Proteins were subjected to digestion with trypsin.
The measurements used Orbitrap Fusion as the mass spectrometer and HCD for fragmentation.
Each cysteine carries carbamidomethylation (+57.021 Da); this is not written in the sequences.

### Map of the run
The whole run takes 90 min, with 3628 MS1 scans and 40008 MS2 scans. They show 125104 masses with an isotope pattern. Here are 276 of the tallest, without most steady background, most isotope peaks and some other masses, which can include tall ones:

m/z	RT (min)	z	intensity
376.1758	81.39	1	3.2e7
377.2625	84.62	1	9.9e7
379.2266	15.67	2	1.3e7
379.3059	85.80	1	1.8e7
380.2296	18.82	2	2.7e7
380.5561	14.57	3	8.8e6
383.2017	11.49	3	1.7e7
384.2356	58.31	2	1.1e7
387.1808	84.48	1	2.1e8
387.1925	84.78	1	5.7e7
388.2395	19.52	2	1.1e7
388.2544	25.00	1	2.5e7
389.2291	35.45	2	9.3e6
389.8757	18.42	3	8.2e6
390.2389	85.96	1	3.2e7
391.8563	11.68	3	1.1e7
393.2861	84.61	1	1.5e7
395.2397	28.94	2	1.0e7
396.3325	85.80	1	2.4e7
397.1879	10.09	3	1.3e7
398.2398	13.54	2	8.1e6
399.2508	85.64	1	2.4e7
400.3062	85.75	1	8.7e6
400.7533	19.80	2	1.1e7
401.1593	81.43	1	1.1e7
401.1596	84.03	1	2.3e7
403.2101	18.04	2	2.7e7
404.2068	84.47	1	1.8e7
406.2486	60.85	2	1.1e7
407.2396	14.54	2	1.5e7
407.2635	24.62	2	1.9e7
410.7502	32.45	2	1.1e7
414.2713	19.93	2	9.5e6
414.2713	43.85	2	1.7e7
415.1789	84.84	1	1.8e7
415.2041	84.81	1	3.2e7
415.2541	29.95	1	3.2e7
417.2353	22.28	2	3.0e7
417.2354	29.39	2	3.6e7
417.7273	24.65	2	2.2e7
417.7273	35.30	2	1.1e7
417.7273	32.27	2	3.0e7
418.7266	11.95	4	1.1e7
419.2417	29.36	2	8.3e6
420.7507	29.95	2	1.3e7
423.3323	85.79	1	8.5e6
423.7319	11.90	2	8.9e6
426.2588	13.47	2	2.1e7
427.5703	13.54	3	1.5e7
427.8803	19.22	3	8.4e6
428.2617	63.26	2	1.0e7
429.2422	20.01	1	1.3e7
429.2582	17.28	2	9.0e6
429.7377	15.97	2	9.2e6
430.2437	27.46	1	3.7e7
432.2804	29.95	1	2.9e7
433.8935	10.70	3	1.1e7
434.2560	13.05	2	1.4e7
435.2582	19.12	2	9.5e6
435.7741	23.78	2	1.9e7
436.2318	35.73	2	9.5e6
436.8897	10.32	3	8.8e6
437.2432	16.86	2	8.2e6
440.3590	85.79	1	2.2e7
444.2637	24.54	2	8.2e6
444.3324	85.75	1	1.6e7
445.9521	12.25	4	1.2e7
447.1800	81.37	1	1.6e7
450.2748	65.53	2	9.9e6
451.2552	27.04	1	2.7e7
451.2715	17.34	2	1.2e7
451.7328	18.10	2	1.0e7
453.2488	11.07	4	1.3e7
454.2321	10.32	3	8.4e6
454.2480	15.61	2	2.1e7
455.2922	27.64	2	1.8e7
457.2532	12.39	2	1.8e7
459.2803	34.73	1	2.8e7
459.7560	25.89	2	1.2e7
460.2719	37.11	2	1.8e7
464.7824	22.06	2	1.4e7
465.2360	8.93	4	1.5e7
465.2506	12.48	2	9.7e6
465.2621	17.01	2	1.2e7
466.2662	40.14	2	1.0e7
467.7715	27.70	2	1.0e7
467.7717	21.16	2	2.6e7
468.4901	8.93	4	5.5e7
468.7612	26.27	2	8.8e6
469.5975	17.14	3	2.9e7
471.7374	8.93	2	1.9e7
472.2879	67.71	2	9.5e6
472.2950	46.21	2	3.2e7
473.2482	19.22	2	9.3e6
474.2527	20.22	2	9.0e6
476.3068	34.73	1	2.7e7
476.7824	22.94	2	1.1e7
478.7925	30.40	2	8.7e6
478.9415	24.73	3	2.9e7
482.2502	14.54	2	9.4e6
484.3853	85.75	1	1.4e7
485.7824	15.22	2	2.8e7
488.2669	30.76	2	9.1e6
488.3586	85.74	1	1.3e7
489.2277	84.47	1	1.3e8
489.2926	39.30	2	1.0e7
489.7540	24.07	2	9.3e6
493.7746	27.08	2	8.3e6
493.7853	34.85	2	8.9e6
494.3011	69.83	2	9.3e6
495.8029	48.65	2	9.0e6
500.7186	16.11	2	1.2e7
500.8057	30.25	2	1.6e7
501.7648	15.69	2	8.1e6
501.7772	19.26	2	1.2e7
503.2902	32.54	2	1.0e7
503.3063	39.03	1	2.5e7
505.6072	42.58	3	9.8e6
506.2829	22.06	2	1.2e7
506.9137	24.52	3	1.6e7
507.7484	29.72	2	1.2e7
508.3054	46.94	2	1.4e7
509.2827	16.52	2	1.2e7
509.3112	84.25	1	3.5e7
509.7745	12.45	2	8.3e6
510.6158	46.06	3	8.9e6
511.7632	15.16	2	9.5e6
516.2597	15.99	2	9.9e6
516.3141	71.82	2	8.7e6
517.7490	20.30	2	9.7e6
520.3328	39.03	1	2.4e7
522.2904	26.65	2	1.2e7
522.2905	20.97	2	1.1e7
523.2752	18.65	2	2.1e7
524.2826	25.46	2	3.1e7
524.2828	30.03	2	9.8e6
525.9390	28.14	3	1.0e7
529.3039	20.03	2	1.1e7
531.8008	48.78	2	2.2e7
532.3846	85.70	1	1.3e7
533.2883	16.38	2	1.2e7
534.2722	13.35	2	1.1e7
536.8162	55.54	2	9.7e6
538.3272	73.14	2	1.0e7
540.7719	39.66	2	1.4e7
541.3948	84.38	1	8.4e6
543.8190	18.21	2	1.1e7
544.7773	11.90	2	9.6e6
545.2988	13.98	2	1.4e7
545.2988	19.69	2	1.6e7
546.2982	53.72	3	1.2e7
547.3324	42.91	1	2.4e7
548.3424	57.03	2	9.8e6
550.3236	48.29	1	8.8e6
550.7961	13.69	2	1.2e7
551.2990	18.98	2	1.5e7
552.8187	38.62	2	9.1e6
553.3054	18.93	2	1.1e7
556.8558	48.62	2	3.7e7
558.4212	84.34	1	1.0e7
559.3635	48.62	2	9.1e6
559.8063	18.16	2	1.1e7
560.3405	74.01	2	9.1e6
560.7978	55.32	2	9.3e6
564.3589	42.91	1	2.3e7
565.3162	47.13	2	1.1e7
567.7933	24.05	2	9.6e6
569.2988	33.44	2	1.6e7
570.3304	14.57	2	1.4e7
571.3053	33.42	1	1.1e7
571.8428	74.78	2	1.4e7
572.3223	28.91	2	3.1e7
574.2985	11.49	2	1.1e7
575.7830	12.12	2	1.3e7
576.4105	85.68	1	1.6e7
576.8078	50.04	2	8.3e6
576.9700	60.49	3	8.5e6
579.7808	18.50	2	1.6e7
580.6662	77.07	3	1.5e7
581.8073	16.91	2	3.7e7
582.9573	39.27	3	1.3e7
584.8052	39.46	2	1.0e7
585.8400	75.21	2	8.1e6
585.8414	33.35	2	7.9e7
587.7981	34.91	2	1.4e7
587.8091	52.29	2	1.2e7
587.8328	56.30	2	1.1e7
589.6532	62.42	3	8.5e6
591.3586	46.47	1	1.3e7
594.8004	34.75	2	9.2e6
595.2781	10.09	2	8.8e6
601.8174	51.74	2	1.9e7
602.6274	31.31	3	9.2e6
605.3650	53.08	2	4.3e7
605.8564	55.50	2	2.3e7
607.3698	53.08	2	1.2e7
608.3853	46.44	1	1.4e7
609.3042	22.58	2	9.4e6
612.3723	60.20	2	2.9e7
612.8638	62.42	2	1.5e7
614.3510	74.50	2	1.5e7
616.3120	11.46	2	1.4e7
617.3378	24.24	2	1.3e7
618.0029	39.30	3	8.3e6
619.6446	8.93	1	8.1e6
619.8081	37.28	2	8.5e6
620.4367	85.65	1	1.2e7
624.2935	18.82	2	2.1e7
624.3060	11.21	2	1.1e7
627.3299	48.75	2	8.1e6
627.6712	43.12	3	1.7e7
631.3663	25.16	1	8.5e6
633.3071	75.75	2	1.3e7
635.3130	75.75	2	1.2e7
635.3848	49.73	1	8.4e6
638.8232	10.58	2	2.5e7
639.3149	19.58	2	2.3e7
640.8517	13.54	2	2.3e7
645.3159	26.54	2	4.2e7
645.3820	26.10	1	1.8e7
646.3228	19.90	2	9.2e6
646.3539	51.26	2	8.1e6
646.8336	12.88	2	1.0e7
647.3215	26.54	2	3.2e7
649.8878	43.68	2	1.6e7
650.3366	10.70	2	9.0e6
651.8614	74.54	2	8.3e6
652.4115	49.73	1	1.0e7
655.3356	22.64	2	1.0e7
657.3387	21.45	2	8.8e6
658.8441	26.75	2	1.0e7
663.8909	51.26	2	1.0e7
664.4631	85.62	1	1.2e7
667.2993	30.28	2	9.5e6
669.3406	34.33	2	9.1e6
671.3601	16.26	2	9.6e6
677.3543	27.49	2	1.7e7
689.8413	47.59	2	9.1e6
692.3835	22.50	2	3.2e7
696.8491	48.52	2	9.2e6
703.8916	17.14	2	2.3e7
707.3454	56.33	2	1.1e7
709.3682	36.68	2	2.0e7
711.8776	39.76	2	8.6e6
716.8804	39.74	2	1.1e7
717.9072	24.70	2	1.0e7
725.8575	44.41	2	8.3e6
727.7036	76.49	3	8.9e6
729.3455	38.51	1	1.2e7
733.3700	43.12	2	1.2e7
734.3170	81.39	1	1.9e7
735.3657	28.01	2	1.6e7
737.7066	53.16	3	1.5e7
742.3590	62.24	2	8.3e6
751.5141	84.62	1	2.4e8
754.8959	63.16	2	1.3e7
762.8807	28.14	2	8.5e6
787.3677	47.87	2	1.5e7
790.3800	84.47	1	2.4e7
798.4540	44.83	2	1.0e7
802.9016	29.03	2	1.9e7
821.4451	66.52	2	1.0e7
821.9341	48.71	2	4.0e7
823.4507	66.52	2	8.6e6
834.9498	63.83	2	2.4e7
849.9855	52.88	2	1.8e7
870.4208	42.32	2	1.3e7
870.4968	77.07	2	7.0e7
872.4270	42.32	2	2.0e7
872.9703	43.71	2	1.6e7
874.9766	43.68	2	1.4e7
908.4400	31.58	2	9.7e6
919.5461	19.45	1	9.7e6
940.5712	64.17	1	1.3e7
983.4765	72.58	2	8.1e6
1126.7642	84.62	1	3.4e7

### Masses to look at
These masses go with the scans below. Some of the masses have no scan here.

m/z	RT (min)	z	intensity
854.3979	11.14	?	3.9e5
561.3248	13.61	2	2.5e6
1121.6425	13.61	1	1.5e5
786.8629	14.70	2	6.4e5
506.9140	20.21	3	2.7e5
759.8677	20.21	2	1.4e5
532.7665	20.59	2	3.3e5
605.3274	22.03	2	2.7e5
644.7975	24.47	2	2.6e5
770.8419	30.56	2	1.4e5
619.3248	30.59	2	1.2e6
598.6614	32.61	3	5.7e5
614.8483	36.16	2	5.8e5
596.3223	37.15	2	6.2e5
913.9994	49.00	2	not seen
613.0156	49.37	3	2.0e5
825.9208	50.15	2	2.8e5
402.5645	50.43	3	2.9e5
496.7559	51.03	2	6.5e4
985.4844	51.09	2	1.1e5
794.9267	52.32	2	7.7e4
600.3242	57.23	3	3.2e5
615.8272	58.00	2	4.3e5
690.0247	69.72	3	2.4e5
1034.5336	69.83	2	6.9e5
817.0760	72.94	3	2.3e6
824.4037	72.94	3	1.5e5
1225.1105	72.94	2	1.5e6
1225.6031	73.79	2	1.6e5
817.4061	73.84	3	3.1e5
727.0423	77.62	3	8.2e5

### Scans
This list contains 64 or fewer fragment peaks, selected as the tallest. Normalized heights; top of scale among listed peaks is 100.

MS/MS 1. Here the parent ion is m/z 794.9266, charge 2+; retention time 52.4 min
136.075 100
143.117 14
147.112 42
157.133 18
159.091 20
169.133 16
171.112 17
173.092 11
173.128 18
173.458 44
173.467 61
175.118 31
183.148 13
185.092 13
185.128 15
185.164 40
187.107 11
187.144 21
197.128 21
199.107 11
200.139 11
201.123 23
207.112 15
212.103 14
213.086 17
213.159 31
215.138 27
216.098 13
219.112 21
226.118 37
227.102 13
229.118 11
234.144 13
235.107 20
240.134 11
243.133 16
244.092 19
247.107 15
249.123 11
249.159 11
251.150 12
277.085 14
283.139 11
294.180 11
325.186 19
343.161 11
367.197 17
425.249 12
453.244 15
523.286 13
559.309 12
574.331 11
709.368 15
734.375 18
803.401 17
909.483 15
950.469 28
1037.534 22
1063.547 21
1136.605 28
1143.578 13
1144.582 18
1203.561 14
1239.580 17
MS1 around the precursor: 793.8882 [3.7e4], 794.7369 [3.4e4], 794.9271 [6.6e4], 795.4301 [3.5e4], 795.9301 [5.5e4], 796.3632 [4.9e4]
Sequences that fit: {"AGPQVVQTVWGVGYK": 0.98}
Matched peaks: 147.112 (y1), 367.197 (y3), 523.286 (y5), 709.368 (y6), 909.483 (y8), 1037.534 (y9), 1136.605 (y10), 226.118 (b3), 453.244 (b5), 425.249 (a5), 283.139 (GPQ internal), 325.186 (PQV internal), 136.075 (imm. Y), 159.091 (imm. W)

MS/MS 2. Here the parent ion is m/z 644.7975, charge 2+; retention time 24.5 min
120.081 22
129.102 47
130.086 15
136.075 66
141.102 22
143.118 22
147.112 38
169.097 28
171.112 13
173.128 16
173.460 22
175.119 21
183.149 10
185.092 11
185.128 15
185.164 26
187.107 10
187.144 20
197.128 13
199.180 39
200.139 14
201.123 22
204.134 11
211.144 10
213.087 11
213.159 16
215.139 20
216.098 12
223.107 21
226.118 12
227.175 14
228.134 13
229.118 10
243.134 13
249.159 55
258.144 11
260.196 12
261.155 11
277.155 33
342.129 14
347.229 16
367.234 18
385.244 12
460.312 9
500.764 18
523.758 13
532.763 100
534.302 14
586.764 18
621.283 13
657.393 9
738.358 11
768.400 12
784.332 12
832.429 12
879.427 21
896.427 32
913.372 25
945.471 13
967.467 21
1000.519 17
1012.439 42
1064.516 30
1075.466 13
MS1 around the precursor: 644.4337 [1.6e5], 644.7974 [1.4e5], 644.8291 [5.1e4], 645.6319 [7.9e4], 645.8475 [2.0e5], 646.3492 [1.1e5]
Sequences that fit: {"LYVEECYANK": 0.99}
Matched peaks: 147.112 (y1), 261.155 (y2), 784.332 (y6), 913.372 (y7), 1012.439 (y8), 277.155 (b2), 129.102 (y1-H2O), 130.086 (y1-NH3), 249.159 (a2), 136.075 (imm. Y)

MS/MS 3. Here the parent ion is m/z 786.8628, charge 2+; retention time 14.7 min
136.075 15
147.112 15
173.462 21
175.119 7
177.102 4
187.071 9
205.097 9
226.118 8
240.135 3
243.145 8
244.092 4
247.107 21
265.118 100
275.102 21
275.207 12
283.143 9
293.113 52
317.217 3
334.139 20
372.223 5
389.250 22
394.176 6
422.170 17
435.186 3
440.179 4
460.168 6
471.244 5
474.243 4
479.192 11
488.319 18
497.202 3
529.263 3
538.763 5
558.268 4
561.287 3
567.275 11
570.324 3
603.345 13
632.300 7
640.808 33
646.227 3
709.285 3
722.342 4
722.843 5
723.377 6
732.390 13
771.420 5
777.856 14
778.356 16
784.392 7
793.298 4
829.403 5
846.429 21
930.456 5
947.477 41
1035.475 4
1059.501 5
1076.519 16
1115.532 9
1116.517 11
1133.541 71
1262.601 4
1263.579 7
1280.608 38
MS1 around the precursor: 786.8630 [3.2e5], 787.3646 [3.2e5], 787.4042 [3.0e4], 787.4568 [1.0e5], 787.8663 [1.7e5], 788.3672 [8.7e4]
Sequences that fit: not identified

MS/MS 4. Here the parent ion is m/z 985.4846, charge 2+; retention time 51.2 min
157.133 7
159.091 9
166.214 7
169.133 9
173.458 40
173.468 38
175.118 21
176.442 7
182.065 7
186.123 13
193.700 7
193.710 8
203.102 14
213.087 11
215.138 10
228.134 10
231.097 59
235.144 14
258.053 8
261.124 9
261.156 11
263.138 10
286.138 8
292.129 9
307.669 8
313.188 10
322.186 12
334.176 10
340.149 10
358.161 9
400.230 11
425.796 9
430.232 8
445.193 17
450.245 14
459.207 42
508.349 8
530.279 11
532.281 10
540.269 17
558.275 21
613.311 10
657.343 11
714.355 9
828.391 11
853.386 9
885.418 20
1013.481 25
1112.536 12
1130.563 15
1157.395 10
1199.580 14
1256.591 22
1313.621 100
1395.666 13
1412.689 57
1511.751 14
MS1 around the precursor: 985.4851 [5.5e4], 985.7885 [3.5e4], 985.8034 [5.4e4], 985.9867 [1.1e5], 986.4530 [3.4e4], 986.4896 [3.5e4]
Sequences that fit: {"TELDVVGGSVQGNTYQFR": 0.99}
Matched peaks: 175.118 (y1), 322.186 (y2), 450.245 (y3), 613.311 (y4), 828.391 (y6), 885.418 (y7), 1013.481 (y8), 1112.536 (y9), 1199.580 (y10), 1313.621 (y12), 1412.689 (y13), 1511.751 (y14), 231.097 (b2), 459.207 (b4), 558.275 (b5), 657.343 (b6), 1395.666 (y13-NH3), 213.087 (b2-H2O), 540.269 (b5-H2O), 203.102 (a2), 530.279 (a5), 228.134 (VQ internal), 292.129 (YQ internal), 313.188 (VVGG internal), 340.149 (ELD-H2O internal), 358.161 (ELD internal)

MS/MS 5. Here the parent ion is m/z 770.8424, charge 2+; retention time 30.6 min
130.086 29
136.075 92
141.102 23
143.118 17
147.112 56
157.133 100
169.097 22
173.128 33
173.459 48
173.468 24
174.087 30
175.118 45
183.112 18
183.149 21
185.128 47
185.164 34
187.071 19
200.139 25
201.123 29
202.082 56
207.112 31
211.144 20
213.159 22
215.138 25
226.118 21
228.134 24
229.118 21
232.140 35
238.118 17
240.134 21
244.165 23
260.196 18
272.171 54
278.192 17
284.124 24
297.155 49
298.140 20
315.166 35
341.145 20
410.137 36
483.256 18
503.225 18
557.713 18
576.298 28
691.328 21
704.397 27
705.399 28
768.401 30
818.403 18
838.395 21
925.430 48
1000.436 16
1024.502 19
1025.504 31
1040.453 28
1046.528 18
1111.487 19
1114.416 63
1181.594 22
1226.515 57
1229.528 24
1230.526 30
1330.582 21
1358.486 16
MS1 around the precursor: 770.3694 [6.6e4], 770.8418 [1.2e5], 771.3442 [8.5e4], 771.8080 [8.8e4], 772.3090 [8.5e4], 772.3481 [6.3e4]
Sequences that fit: {"NSIDADSFDSDQVK": 0.99}
Matched peaks: 147.112 (y1), 576.298 (y5), 691.328 (y6), 838.395 (y7), 925.430 (y8), 1040.453 (y9), 1111.487 (y10), 1226.515 (y11), 202.082 (b2), 315.166 (b3), 130.086 (y1-NH3), 297.155 (b3-H2O), 298.140 (b3-NH3), 174.087 (a2)

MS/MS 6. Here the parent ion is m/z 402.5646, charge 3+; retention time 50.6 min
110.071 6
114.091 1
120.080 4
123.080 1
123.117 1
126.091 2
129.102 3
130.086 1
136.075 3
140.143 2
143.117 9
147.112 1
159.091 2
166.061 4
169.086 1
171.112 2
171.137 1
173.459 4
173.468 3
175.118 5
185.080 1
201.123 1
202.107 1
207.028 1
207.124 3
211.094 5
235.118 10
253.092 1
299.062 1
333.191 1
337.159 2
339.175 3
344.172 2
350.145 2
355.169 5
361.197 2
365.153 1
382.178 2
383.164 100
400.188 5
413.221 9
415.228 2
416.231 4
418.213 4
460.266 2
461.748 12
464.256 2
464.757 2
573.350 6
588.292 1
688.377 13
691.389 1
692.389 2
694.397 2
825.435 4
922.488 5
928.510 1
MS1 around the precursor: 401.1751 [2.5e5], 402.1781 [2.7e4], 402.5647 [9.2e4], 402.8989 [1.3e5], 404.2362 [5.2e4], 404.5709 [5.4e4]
Sequences that fit: {"LGIPHDLVWR": 0.99}
Matched peaks: 175.118 (y1), 361.197 (y2), 460.266 (y3), 573.350 (y4), 688.377 (y5), 825.435 (y6), 413.221 (y6²⁺), 922.488 (y7), 461.748 (y7²⁺), 171.112 (b2), 344.172 (y2-NH3), 143.117 (a2), 350.145 (PHD internal), 110.071 (imm. H), 159.091 (imm. W)

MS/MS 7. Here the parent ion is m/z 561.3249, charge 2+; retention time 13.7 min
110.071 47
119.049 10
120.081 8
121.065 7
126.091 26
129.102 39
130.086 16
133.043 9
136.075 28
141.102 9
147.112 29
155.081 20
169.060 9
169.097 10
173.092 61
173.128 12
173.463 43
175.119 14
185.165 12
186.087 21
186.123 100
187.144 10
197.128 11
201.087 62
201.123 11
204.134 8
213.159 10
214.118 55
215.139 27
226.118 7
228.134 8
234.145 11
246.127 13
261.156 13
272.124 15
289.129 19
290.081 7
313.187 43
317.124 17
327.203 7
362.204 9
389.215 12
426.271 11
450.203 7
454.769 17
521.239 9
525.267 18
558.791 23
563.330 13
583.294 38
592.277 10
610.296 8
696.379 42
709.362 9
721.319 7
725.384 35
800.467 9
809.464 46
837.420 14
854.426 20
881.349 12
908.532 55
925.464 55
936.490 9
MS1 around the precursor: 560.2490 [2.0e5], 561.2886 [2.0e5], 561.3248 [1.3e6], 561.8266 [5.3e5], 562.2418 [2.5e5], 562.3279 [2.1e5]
Sequences that fit: {"NVVLLGHGGAGK": 0.99}
Matched peaks: 147.112 (y1), 204.134 (y2), 389.215 (y5), 583.294 (y7), 696.379 (y8), 809.464 (y9), 908.532 (y10), 454.769 (y10²⁺), 214.118 (b2), 313.187 (b3), 426.271 (b4), 129.102 (y1-H2O), 130.086 (y1-NH3), 186.123 (a2), 110.071 (imm. H)
Likely interfering peptide: GQVQVNTGYR (2+), giving 175.119 (y1), 186.087 (b2), 610.296 (y5), 709.362 (y6), 837.420 (y7), 936.490 (y8)

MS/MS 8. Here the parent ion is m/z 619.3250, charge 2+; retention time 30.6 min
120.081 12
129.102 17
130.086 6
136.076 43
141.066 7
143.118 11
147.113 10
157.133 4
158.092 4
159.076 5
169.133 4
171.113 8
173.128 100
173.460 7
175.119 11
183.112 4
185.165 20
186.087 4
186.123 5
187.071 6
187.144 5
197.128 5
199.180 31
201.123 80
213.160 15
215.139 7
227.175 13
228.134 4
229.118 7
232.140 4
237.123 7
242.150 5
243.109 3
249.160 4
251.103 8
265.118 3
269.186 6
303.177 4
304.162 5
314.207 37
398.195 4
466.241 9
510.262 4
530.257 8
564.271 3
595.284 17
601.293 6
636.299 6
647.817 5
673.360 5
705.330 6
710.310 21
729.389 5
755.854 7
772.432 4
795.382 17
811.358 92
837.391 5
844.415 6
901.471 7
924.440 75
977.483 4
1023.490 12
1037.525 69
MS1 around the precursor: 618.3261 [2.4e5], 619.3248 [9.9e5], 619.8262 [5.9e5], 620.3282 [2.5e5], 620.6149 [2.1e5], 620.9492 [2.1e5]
Sequences that fit: {"TVIITDEYAGR": 0.99}
Matched peaks: 175.119 (y1), 232.140 (y2), 303.177 (y3), 466.241 (y4), 595.284 (y5), 710.310 (y6), 811.358 (y7), 924.440 (y8), 1037.525 (y9), 201.123 (b2), 314.207 (b3), 158.092 (y1-NH3), 510.262 (y9-H2O²⁺), 183.112 (b2-H2O), 173.128 (a2), 185.165 (VI-CO internal), 187.144 (IT-CO internal), 197.128 (IT-H2O internal), 199.180 (II-CO internal), 213.160 (VI internal), 215.139 (IT internal), 227.175 (II internal), 136.076 (imm. Y)

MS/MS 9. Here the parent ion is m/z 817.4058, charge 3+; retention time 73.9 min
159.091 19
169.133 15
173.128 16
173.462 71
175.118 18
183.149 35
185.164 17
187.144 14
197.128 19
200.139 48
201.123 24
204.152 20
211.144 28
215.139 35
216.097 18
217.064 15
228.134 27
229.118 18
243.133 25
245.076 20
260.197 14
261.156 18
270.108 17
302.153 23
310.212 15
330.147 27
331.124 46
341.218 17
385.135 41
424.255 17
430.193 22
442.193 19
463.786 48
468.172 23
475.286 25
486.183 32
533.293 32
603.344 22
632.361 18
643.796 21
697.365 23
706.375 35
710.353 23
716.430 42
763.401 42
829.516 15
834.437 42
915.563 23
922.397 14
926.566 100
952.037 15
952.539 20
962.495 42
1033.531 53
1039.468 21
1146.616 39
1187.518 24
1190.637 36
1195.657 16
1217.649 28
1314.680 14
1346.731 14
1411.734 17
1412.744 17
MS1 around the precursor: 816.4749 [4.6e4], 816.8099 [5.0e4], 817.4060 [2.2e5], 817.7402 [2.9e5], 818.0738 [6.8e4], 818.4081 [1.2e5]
Sequences that fit: {"ELLDEYEFPGDDTPIIQGSALK": 0.85}
Matched peaks: 260.197 (y2), 475.286 (y5), 603.344 (y6), 716.430 (y7), 829.516 (y8), 926.566 (y9), 463.786 (y9²⁺), 1314.680 (y13), 1411.734 (y14), 706.375 (y14²⁺), 243.133 (b2), 1039.468 (b8), 201.123 (y4-NH3²⁺), 697.365 (y14-H2O²⁺), 215.139 (a2), 270.108 (PGD internal), 385.135 (PGDD internal), 486.183 (PGDDT internal), 1412.744 (y14+i)
Likely interfering peptide: TNDVAGDGTTTATVLAQAMVSEGIK (3+), giving 216.097 (b2), 331.124 (b3), 430.193 (b4), 533.293 (y5), 632.361 (y6), 763.401 (y7), 834.437 (y8), 962.495 (y9), 1033.531 (y10), 1146.616 (y11), 1346.731 (y13)

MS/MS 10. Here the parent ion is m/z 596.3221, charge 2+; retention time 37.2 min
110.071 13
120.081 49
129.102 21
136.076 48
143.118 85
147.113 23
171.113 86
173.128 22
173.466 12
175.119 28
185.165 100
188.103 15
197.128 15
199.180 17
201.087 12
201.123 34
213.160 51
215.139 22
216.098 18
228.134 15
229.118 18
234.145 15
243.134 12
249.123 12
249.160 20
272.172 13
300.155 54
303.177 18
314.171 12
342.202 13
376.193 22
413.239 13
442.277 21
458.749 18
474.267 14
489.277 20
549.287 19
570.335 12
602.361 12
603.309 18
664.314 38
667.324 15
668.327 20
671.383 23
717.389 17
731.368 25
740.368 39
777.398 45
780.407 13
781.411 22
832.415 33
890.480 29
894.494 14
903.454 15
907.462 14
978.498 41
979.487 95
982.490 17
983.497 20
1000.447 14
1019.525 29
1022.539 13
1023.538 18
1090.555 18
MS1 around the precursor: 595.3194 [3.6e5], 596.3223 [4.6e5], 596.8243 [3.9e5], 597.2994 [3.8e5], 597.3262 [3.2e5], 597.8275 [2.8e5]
Sequences that fit: {"LVFTQEAIDR": 0.99}
Matched peaks: 175.119 (y1), 474.267 (y4), 603.309 (y5), 731.368 (y6), 832.415 (y7), 979.487 (y8), 213.160 (b2), 185.165 (a2), 300.155 (AID internal), 314.171 (EAI internal), 120.081 (imm. F)

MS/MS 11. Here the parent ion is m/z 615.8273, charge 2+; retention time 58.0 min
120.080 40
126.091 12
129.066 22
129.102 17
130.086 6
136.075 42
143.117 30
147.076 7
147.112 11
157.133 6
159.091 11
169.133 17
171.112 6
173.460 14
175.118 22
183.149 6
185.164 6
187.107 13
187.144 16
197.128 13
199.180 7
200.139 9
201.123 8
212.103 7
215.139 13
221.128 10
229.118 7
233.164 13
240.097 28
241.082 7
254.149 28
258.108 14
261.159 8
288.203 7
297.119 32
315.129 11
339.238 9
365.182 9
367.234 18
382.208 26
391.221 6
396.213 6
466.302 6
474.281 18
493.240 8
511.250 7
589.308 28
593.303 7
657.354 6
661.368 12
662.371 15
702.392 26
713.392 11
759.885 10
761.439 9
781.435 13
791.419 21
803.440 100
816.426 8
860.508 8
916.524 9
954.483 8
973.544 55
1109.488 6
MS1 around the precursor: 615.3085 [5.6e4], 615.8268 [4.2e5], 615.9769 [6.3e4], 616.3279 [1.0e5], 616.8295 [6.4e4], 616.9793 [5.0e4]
Sequences that fit: {"EQGITIDWIR": 0.99}
Matched peaks: 175.118 (y1), 288.203 (y2), 474.281 (y3), 589.308 (y4), 702.392 (y5), 803.440 (y6), 916.524 (y7), 973.544 (y8), 258.108 (b2), 315.129 (b3), 240.097 (b2-H2O), 241.082 (b2-NH3), 297.119 (b3-H2O), 511.250 (b5-H2O), 159.091 (imm. W)

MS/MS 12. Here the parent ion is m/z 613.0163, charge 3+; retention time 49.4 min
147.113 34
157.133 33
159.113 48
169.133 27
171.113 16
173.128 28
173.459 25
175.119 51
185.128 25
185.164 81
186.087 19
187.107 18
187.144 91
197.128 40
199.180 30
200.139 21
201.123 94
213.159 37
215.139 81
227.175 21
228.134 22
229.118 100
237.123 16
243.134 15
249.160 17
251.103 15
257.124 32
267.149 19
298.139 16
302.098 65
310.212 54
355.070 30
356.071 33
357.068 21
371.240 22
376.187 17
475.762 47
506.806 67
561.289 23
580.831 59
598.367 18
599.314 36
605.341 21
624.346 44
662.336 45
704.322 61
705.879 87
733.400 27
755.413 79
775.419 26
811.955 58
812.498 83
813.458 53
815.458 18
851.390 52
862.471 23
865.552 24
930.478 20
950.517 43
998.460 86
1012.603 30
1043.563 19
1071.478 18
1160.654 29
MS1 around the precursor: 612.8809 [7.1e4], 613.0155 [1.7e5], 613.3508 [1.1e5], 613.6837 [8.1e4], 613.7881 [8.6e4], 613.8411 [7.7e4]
Sequences that fit: {"LTIVYSPLHGTGNIPVR": 0.99}
Matched peaks: 175.119 (y1), 371.240 (y3), 598.367 (y5), 813.458 (y8), 950.517 (y9), 475.762 (y9²⁺), 1160.654 (y11), 580.831 (y11²⁺), 624.346 (y12²⁺), 705.879 (y13²⁺), 755.413 (y14²⁺), 811.955 (y15²⁺), 862.471 (y16²⁺), 215.139 (b2), 197.128 (b2-H2O), 310.212 (b3-H2O), 187.144 (a2)

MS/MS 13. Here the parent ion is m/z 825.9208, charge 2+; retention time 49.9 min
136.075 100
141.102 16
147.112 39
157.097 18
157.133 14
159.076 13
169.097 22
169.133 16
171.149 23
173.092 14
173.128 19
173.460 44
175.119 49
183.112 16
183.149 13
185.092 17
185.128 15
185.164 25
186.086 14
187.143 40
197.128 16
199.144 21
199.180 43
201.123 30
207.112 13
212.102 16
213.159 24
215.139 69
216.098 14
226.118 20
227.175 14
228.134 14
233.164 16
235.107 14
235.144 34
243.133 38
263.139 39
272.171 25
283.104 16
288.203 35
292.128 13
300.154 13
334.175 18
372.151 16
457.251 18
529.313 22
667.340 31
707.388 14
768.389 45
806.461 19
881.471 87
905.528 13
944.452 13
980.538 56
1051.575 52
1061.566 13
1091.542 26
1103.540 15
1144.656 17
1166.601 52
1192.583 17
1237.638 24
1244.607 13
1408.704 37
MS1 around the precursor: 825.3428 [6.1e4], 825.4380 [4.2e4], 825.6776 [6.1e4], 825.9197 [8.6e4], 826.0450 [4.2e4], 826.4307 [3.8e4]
Sequences that fit: {"IEGNADAVLTYSEIR": 0.99}
Matched peaks: 175.119 (y1), 288.203 (y2), 667.340 (y5), 768.389 (y6), 881.471 (y7), 980.538 (y8), 1051.575 (y9), 1166.601 (y10), 1237.638 (y11), 1408.704 (y13), 243.133 (b2), 300.154 (b3), 215.139 (a2), 185.164 (VL-CO internal), 186.086 (NA internal), 213.159 (VL internal), 372.151 (EGNA internal), 136.075 (imm. Y)

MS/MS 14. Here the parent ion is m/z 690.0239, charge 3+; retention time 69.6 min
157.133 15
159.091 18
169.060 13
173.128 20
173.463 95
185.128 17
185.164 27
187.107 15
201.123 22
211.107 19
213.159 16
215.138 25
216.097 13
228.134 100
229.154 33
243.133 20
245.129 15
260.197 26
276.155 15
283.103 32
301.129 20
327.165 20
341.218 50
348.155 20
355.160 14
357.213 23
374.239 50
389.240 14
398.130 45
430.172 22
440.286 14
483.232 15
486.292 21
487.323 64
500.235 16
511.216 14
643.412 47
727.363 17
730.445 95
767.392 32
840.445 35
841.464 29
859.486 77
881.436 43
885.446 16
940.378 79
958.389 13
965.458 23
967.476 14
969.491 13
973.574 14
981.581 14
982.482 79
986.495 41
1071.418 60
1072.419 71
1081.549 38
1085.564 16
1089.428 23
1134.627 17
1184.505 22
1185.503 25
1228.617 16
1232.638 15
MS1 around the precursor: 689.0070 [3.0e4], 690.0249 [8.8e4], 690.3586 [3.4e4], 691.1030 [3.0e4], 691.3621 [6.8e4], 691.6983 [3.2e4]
Sequences that fit: {"VQIVGDDLFVTNTNYLEK": 0.99}
Matched peaks: 276.155 (y2), 389.240 (y3), 767.392 (y6), 881.436 (y7), 982.482 (y8), 1081.549 (y9), 1228.617 (y10), 228.134 (b2), 341.218 (b3), 440.286 (b4), 727.363 (b7), 840.445 (b8), 965.458 (y8-NH3), 483.232 (y8-NH3²⁺), 211.107 (b2-NH3)

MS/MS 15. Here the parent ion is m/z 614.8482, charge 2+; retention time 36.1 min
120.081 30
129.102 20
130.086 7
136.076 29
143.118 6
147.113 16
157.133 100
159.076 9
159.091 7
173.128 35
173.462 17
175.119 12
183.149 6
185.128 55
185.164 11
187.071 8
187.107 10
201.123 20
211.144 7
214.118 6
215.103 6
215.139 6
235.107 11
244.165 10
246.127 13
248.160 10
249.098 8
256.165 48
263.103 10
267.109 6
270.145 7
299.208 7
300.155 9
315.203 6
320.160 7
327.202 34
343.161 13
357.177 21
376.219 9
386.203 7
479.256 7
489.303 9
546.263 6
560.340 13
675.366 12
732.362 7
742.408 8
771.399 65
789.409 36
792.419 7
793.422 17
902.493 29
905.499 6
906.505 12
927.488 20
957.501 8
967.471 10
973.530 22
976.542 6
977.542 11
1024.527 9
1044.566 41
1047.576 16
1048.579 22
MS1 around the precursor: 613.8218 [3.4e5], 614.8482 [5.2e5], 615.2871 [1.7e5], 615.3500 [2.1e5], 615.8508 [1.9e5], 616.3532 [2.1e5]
Sequences that fit: {"AIAAINDALQTK": 0.99}
Matched peaks: 147.113 (y1), 248.160 (y2), 376.219 (y3), 489.303 (y4), 560.340 (y5), 675.366 (y6), 789.409 (y7), 902.493 (y8), 973.530 (y9), 1044.566 (y10), 185.128 (b2), 256.165 (b3), 327.202 (b4), 129.102 (y1-H2O), 130.086 (y1-NH3), 771.399 (y7-H2O), 386.203 (y7-H2O²⁺), 157.133 (a2), 299.208 (a4), 159.076 (DA-CO internal), 187.071 (DA internal), 300.155 (DAL internal), 343.161 (IND internal)

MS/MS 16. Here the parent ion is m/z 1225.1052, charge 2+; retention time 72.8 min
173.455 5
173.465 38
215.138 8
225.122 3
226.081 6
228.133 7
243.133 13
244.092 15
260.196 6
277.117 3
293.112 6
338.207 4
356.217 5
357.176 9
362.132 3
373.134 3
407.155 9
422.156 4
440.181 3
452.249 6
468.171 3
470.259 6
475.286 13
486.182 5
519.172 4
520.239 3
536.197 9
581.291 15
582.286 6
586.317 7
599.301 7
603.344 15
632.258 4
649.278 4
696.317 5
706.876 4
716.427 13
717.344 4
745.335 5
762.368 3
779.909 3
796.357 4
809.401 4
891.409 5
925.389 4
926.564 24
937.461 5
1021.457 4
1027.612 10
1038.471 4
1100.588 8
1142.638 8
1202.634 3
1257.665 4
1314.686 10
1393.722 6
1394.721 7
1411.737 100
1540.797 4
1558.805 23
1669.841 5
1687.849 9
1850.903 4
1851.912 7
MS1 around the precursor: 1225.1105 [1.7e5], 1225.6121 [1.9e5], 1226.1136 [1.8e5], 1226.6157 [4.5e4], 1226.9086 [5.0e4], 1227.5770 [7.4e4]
Sequences that fit: {"ELLNEYEFPGDDTPIIQGSALK": 0.99}
Matched peaks: 260.196 (y2), 475.286 (y5), 603.344 (y6), 716.427 (y7), 926.564 (y9), 1027.612 (y10), 1142.638 (y11), 1257.665 (y12), 1314.686 (y13), 1411.737 (y14), 1558.805 (y15), 779.909 (y15²⁺), 1687.849 (y16), 1850.903 (y17), 243.133 (b2), 356.217 (b3), 470.259 (b4), 599.301 (b5), 762.368 (b6), 891.409 (b7), 1038.471 (b8), 586.317 (y6-NH3), 1393.722 (y14-H2O), 1394.721 (y14-NH3), 1540.797 (y15-H2O), 1669.841 (y16-H2O), 225.122 (b2-H2O), 338.207 (b3-H2O), 452.249 (b4-H2O), 581.291 (b5-H2O), 745.335 (b6-NH3), 1021.457 (b8-NH3), 215.138 (a2), 226.081 (NE-H2O internal), 228.133 (LN internal), 244.092 (NE internal), 277.117 (EF internal), 293.112 (EY internal), 357.176 (LNE internal), 407.155 (NEY internal), 422.156 (EYE internal), 440.181 (YEF internal), 486.182 (PGDDT internal), 520.239 (LNEY internal), 536.197 (NEYE internal), 1851.912 (y17+i)

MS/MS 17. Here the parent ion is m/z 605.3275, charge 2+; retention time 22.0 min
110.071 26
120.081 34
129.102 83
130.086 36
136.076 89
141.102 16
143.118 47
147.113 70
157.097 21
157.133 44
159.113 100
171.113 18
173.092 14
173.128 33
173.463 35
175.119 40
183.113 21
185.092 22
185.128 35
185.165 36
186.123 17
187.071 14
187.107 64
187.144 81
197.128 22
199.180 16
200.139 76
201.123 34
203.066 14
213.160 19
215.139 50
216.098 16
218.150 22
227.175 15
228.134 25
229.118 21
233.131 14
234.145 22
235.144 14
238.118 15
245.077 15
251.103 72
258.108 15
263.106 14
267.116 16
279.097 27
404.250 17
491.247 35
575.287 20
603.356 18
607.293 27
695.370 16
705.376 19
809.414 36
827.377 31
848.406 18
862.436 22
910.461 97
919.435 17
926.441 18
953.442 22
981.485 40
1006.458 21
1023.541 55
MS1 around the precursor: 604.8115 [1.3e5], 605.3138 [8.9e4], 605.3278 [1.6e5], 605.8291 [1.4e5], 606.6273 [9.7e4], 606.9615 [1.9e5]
Sequences that fit: {"SVITNYQTGVK": 0.99}
Matched peaks: 147.113 (y1), 404.250 (y4), 695.370 (y6), 809.414 (y7), 910.461 (y8), 1023.541 (y9), 187.107 (b2), 129.102 (y1-H2O), 130.086 (y1-NH3), 159.113 (a2), 136.076 (imm. Y)

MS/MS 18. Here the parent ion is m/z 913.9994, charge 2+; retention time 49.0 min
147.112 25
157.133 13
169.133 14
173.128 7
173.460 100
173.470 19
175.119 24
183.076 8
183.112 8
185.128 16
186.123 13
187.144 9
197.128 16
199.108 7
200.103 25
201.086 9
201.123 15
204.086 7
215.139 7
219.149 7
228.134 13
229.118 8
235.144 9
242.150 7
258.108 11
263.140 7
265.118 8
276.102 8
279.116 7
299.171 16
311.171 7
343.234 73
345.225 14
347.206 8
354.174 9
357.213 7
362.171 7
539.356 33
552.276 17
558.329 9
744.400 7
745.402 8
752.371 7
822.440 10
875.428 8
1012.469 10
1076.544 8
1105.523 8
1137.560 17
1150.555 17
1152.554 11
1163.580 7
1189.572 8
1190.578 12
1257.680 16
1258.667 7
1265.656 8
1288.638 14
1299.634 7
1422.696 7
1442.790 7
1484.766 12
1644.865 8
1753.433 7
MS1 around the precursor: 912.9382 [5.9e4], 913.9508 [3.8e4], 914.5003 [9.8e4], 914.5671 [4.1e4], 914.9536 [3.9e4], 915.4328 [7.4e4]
Sequences that fit: {"AIAEGKFDDEIVPVPVK": 0.90}
Matched peaks: 147.112 (y1), 343.234 (y3), 539.356 (y5), 1257.680 (y11), 1442.790 (y13), 185.128 (b2), 1189.572 (b11), 1288.638 (b12), 1484.766 (b14), 157.133 (a2), 258.108 (AEG internal)

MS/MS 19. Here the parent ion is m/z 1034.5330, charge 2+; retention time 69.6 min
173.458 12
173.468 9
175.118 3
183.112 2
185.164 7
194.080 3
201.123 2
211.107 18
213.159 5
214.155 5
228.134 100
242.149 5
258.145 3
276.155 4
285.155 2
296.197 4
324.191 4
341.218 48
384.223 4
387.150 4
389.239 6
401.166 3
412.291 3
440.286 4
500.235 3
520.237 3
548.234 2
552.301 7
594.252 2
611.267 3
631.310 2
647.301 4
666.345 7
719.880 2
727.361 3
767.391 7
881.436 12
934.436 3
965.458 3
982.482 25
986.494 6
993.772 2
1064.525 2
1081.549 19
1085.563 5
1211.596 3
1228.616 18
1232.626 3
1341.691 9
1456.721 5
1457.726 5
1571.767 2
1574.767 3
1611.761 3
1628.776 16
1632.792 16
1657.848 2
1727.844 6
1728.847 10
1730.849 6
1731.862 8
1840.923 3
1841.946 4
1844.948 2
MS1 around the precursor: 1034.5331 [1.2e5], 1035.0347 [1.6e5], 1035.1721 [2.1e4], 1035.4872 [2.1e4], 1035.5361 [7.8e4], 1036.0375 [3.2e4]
The same neutral mass as scan 14, in a different charge state and at about the same time. Recurring here: scan 14's b7, y2, y3, y6, y7, y8, y9 and y10.
Sequences that fit: {"VQIVGDDLFVTNTNYLEK": 0.99}
Matched peaks: 276.155 (y2), 389.239 (y3), 552.301 (y4), 666.345 (y5), 767.391 (y6), 881.436 (y7), 982.482 (y8), 1081.549 (y9), 1228.616 (y10), 1341.691 (y11), 1456.721 (y12), 1571.767 (y13), 1628.776 (y14), 1727.844 (y15), 1840.923 (y16), 228.134 (b2), 341.218 (b3), 440.286 (b4), 727.361 (b7), 258.145 (y2-H2O), 965.458 (y8-NH3), 1064.525 (y9-NH3), 1211.596 (y10-NH3), 1611.761 (y14-NH3), 211.107 (b2-NH3), 324.191 (b3-NH3), 412.291 (a4), 183.112 (VT-H2O internal), 185.164 (IV-CO internal), 201.123 (VT internal), 213.159 (IV internal), 214.155 (QI-CO internal), 242.149 (QI internal), 387.150 (VGDD internal), 401.166 (GDDL internal), 520.237 (NYLE internal), 1457.726 (y12+i), 1728.847 (y15+i)

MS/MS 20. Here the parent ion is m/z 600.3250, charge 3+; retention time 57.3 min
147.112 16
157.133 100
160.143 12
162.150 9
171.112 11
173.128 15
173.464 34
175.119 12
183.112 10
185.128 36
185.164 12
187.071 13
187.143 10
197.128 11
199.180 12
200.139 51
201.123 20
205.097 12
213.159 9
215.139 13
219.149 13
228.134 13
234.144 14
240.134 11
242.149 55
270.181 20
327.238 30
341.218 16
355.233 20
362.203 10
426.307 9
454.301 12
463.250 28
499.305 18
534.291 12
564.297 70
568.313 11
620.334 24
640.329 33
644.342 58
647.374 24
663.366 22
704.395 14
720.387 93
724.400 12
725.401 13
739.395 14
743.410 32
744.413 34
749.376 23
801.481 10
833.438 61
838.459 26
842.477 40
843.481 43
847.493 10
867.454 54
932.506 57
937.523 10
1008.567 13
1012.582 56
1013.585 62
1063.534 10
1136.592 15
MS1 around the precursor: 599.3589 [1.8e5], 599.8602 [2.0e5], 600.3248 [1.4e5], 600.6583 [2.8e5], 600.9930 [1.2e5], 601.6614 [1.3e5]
Sequences that fit: {"KYEIIGEVFGVTTQSK": 0.99}
Matched peaks: 147.112 (y1), 234.144 (y2), 362.203 (y3), 463.250 (y4), 564.297 (y5), 663.366 (y6), 720.387 (y7), 867.454 (y8), 534.291 (b4), 647.374 (b5), 704.395 (b6), 833.438 (b7), 932.506 (b8), 1136.592 (b10)

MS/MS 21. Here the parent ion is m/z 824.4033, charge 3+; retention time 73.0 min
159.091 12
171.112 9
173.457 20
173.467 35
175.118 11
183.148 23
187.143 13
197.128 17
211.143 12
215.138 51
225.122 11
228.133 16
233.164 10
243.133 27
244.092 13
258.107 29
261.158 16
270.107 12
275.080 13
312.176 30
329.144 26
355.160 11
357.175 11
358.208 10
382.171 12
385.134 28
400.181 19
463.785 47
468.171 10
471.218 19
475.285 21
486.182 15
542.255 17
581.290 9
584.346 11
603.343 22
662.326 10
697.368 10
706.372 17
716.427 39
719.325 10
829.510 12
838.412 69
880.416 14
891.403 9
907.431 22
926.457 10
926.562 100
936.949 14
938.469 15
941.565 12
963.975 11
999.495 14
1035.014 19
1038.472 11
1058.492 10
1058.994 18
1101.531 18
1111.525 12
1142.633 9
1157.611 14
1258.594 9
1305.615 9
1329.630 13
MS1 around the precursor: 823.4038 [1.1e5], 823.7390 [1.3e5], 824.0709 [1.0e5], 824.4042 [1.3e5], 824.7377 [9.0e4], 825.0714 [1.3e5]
Compared with scan 16, this peptide measures about 21.99 Da heavier. Recurring here: that scan's b2, b7, b8, y5, y6, y7, y9 and y11.
Sequences that fit: {"ELLNEYEFPGDDTPIIQGSALK and a sodium ion in place of a proton (+21.982 Da), position not fixed by the fragments": 0.90}
Matched peaks: 475.285 (y5), 603.343 (y6), 716.427 (y7), 829.510 (y8), 926.562 (y9), 463.785 (y9²⁺), 1142.633 (y11), 936.949 (y17²⁺), 1058.492 (y19²⁺), 243.133 (b2), 891.403 (b7), 1038.472 (b8), 225.122 (b2-H2O), 581.290 (b5-H2O), 215.138 (a2), 357.175 (LNE internal), 1058.994 (y19²⁺+i)

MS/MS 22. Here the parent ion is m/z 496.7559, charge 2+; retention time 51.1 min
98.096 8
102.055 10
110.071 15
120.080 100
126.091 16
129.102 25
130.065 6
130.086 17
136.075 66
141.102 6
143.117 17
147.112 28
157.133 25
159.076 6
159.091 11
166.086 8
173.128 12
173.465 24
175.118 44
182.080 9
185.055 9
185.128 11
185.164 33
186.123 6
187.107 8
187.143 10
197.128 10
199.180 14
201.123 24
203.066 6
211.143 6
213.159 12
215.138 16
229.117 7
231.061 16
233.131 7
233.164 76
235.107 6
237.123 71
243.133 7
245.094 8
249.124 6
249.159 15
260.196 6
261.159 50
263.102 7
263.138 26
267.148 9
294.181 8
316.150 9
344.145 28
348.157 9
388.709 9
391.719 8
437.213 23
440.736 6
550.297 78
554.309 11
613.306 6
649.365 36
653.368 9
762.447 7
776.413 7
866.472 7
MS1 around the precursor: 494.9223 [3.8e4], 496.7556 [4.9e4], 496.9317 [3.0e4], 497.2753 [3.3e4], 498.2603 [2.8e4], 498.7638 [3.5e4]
Sequences that fit: {"DDLVLFDR": 0.99}
Matched peaks: 175.118 (y1), 437.213 (y3), 550.297 (y4), 649.365 (y5), 762.447 (y6), 231.061 (b2), 344.145 (b3), 203.066 (a2), 316.150 (a3), 120.080 (imm. F)

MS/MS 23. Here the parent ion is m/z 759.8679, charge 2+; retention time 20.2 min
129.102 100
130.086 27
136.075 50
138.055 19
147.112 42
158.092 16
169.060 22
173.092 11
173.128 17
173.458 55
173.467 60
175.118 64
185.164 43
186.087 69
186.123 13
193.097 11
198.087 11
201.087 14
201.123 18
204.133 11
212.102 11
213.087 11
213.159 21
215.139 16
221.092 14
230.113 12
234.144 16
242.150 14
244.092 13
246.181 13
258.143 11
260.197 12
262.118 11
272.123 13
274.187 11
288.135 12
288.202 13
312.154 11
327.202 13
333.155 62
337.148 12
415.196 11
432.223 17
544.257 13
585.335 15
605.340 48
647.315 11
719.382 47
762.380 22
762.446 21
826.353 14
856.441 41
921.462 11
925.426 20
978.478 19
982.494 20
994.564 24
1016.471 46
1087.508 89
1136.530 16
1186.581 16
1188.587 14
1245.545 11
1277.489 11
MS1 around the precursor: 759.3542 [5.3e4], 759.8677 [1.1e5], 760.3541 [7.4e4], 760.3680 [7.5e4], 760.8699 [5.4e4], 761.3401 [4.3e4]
Sequences that fit: {"ANFVACHNPAYVR": 0.99}
Matched peaks: 175.118 (y1), 274.187 (y2), 605.340 (y5), 719.382 (y6), 856.441 (y7), 1016.471 (y8), 1087.508 (y9), 544.257 (y9²⁺), 1186.581 (y10), 186.087 (b2), 333.155 (b3), 432.223 (b4), 1245.545 (b11), 169.060 (b2-NH3), 415.196 (b4-NH3), 158.092 (a2), 212.102 (NP internal), 262.118 (NF internal), 136.075 (imm. Y)

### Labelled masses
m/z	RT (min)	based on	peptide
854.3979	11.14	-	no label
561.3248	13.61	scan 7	NVVLLGHGGAGK
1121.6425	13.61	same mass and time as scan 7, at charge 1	NVVLLGHGGAGK
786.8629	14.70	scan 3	no label
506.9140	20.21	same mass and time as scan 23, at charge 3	ANFVACHNPAYVR
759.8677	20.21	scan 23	ANFVACHNPAYVR
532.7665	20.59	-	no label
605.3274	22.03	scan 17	SVITNYQTGVK
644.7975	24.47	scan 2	LYVEECYANK
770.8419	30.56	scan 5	NSIDADSFDSDQVK
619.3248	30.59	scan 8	TVIITDEYAGR
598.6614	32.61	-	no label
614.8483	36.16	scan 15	AIAAINDALQTK
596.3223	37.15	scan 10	LVFTQEAIDR
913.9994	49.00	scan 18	AIAEGKFDDEIVPVPVK
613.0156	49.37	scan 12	LTIVYSPLHGTGNIPVR
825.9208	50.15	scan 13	IEGNADAVLTYSEIR
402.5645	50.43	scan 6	LGIPHDLVWR
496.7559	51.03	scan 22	DDLVLFDR
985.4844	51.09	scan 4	TELDVVGGSVQGNTYQFR
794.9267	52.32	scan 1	AGPQVVQTVWGVGYK
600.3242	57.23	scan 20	KYEIIGEVFGVTTQSK
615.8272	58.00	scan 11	EQGITIDWIR
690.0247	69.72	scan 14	VQIVGDDLFVTNTNYLEK
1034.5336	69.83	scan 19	VQIVGDDLFVTNTNYLEK
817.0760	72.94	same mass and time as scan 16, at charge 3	ELLNEYEFPGDDTPIIQGSALK
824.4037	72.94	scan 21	ELLNEYEFPGDDTPIIQGSALK plus a sodium ion in place of a proton (+21.982 Da), site not determined
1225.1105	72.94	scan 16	ELLNEYEFPGDDTPIIQGSALK
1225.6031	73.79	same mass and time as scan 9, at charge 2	ELLDEYEFPGDDTPIIQGSALK
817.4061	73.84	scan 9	ELLDEYEFPGDDTPIIQGSALK
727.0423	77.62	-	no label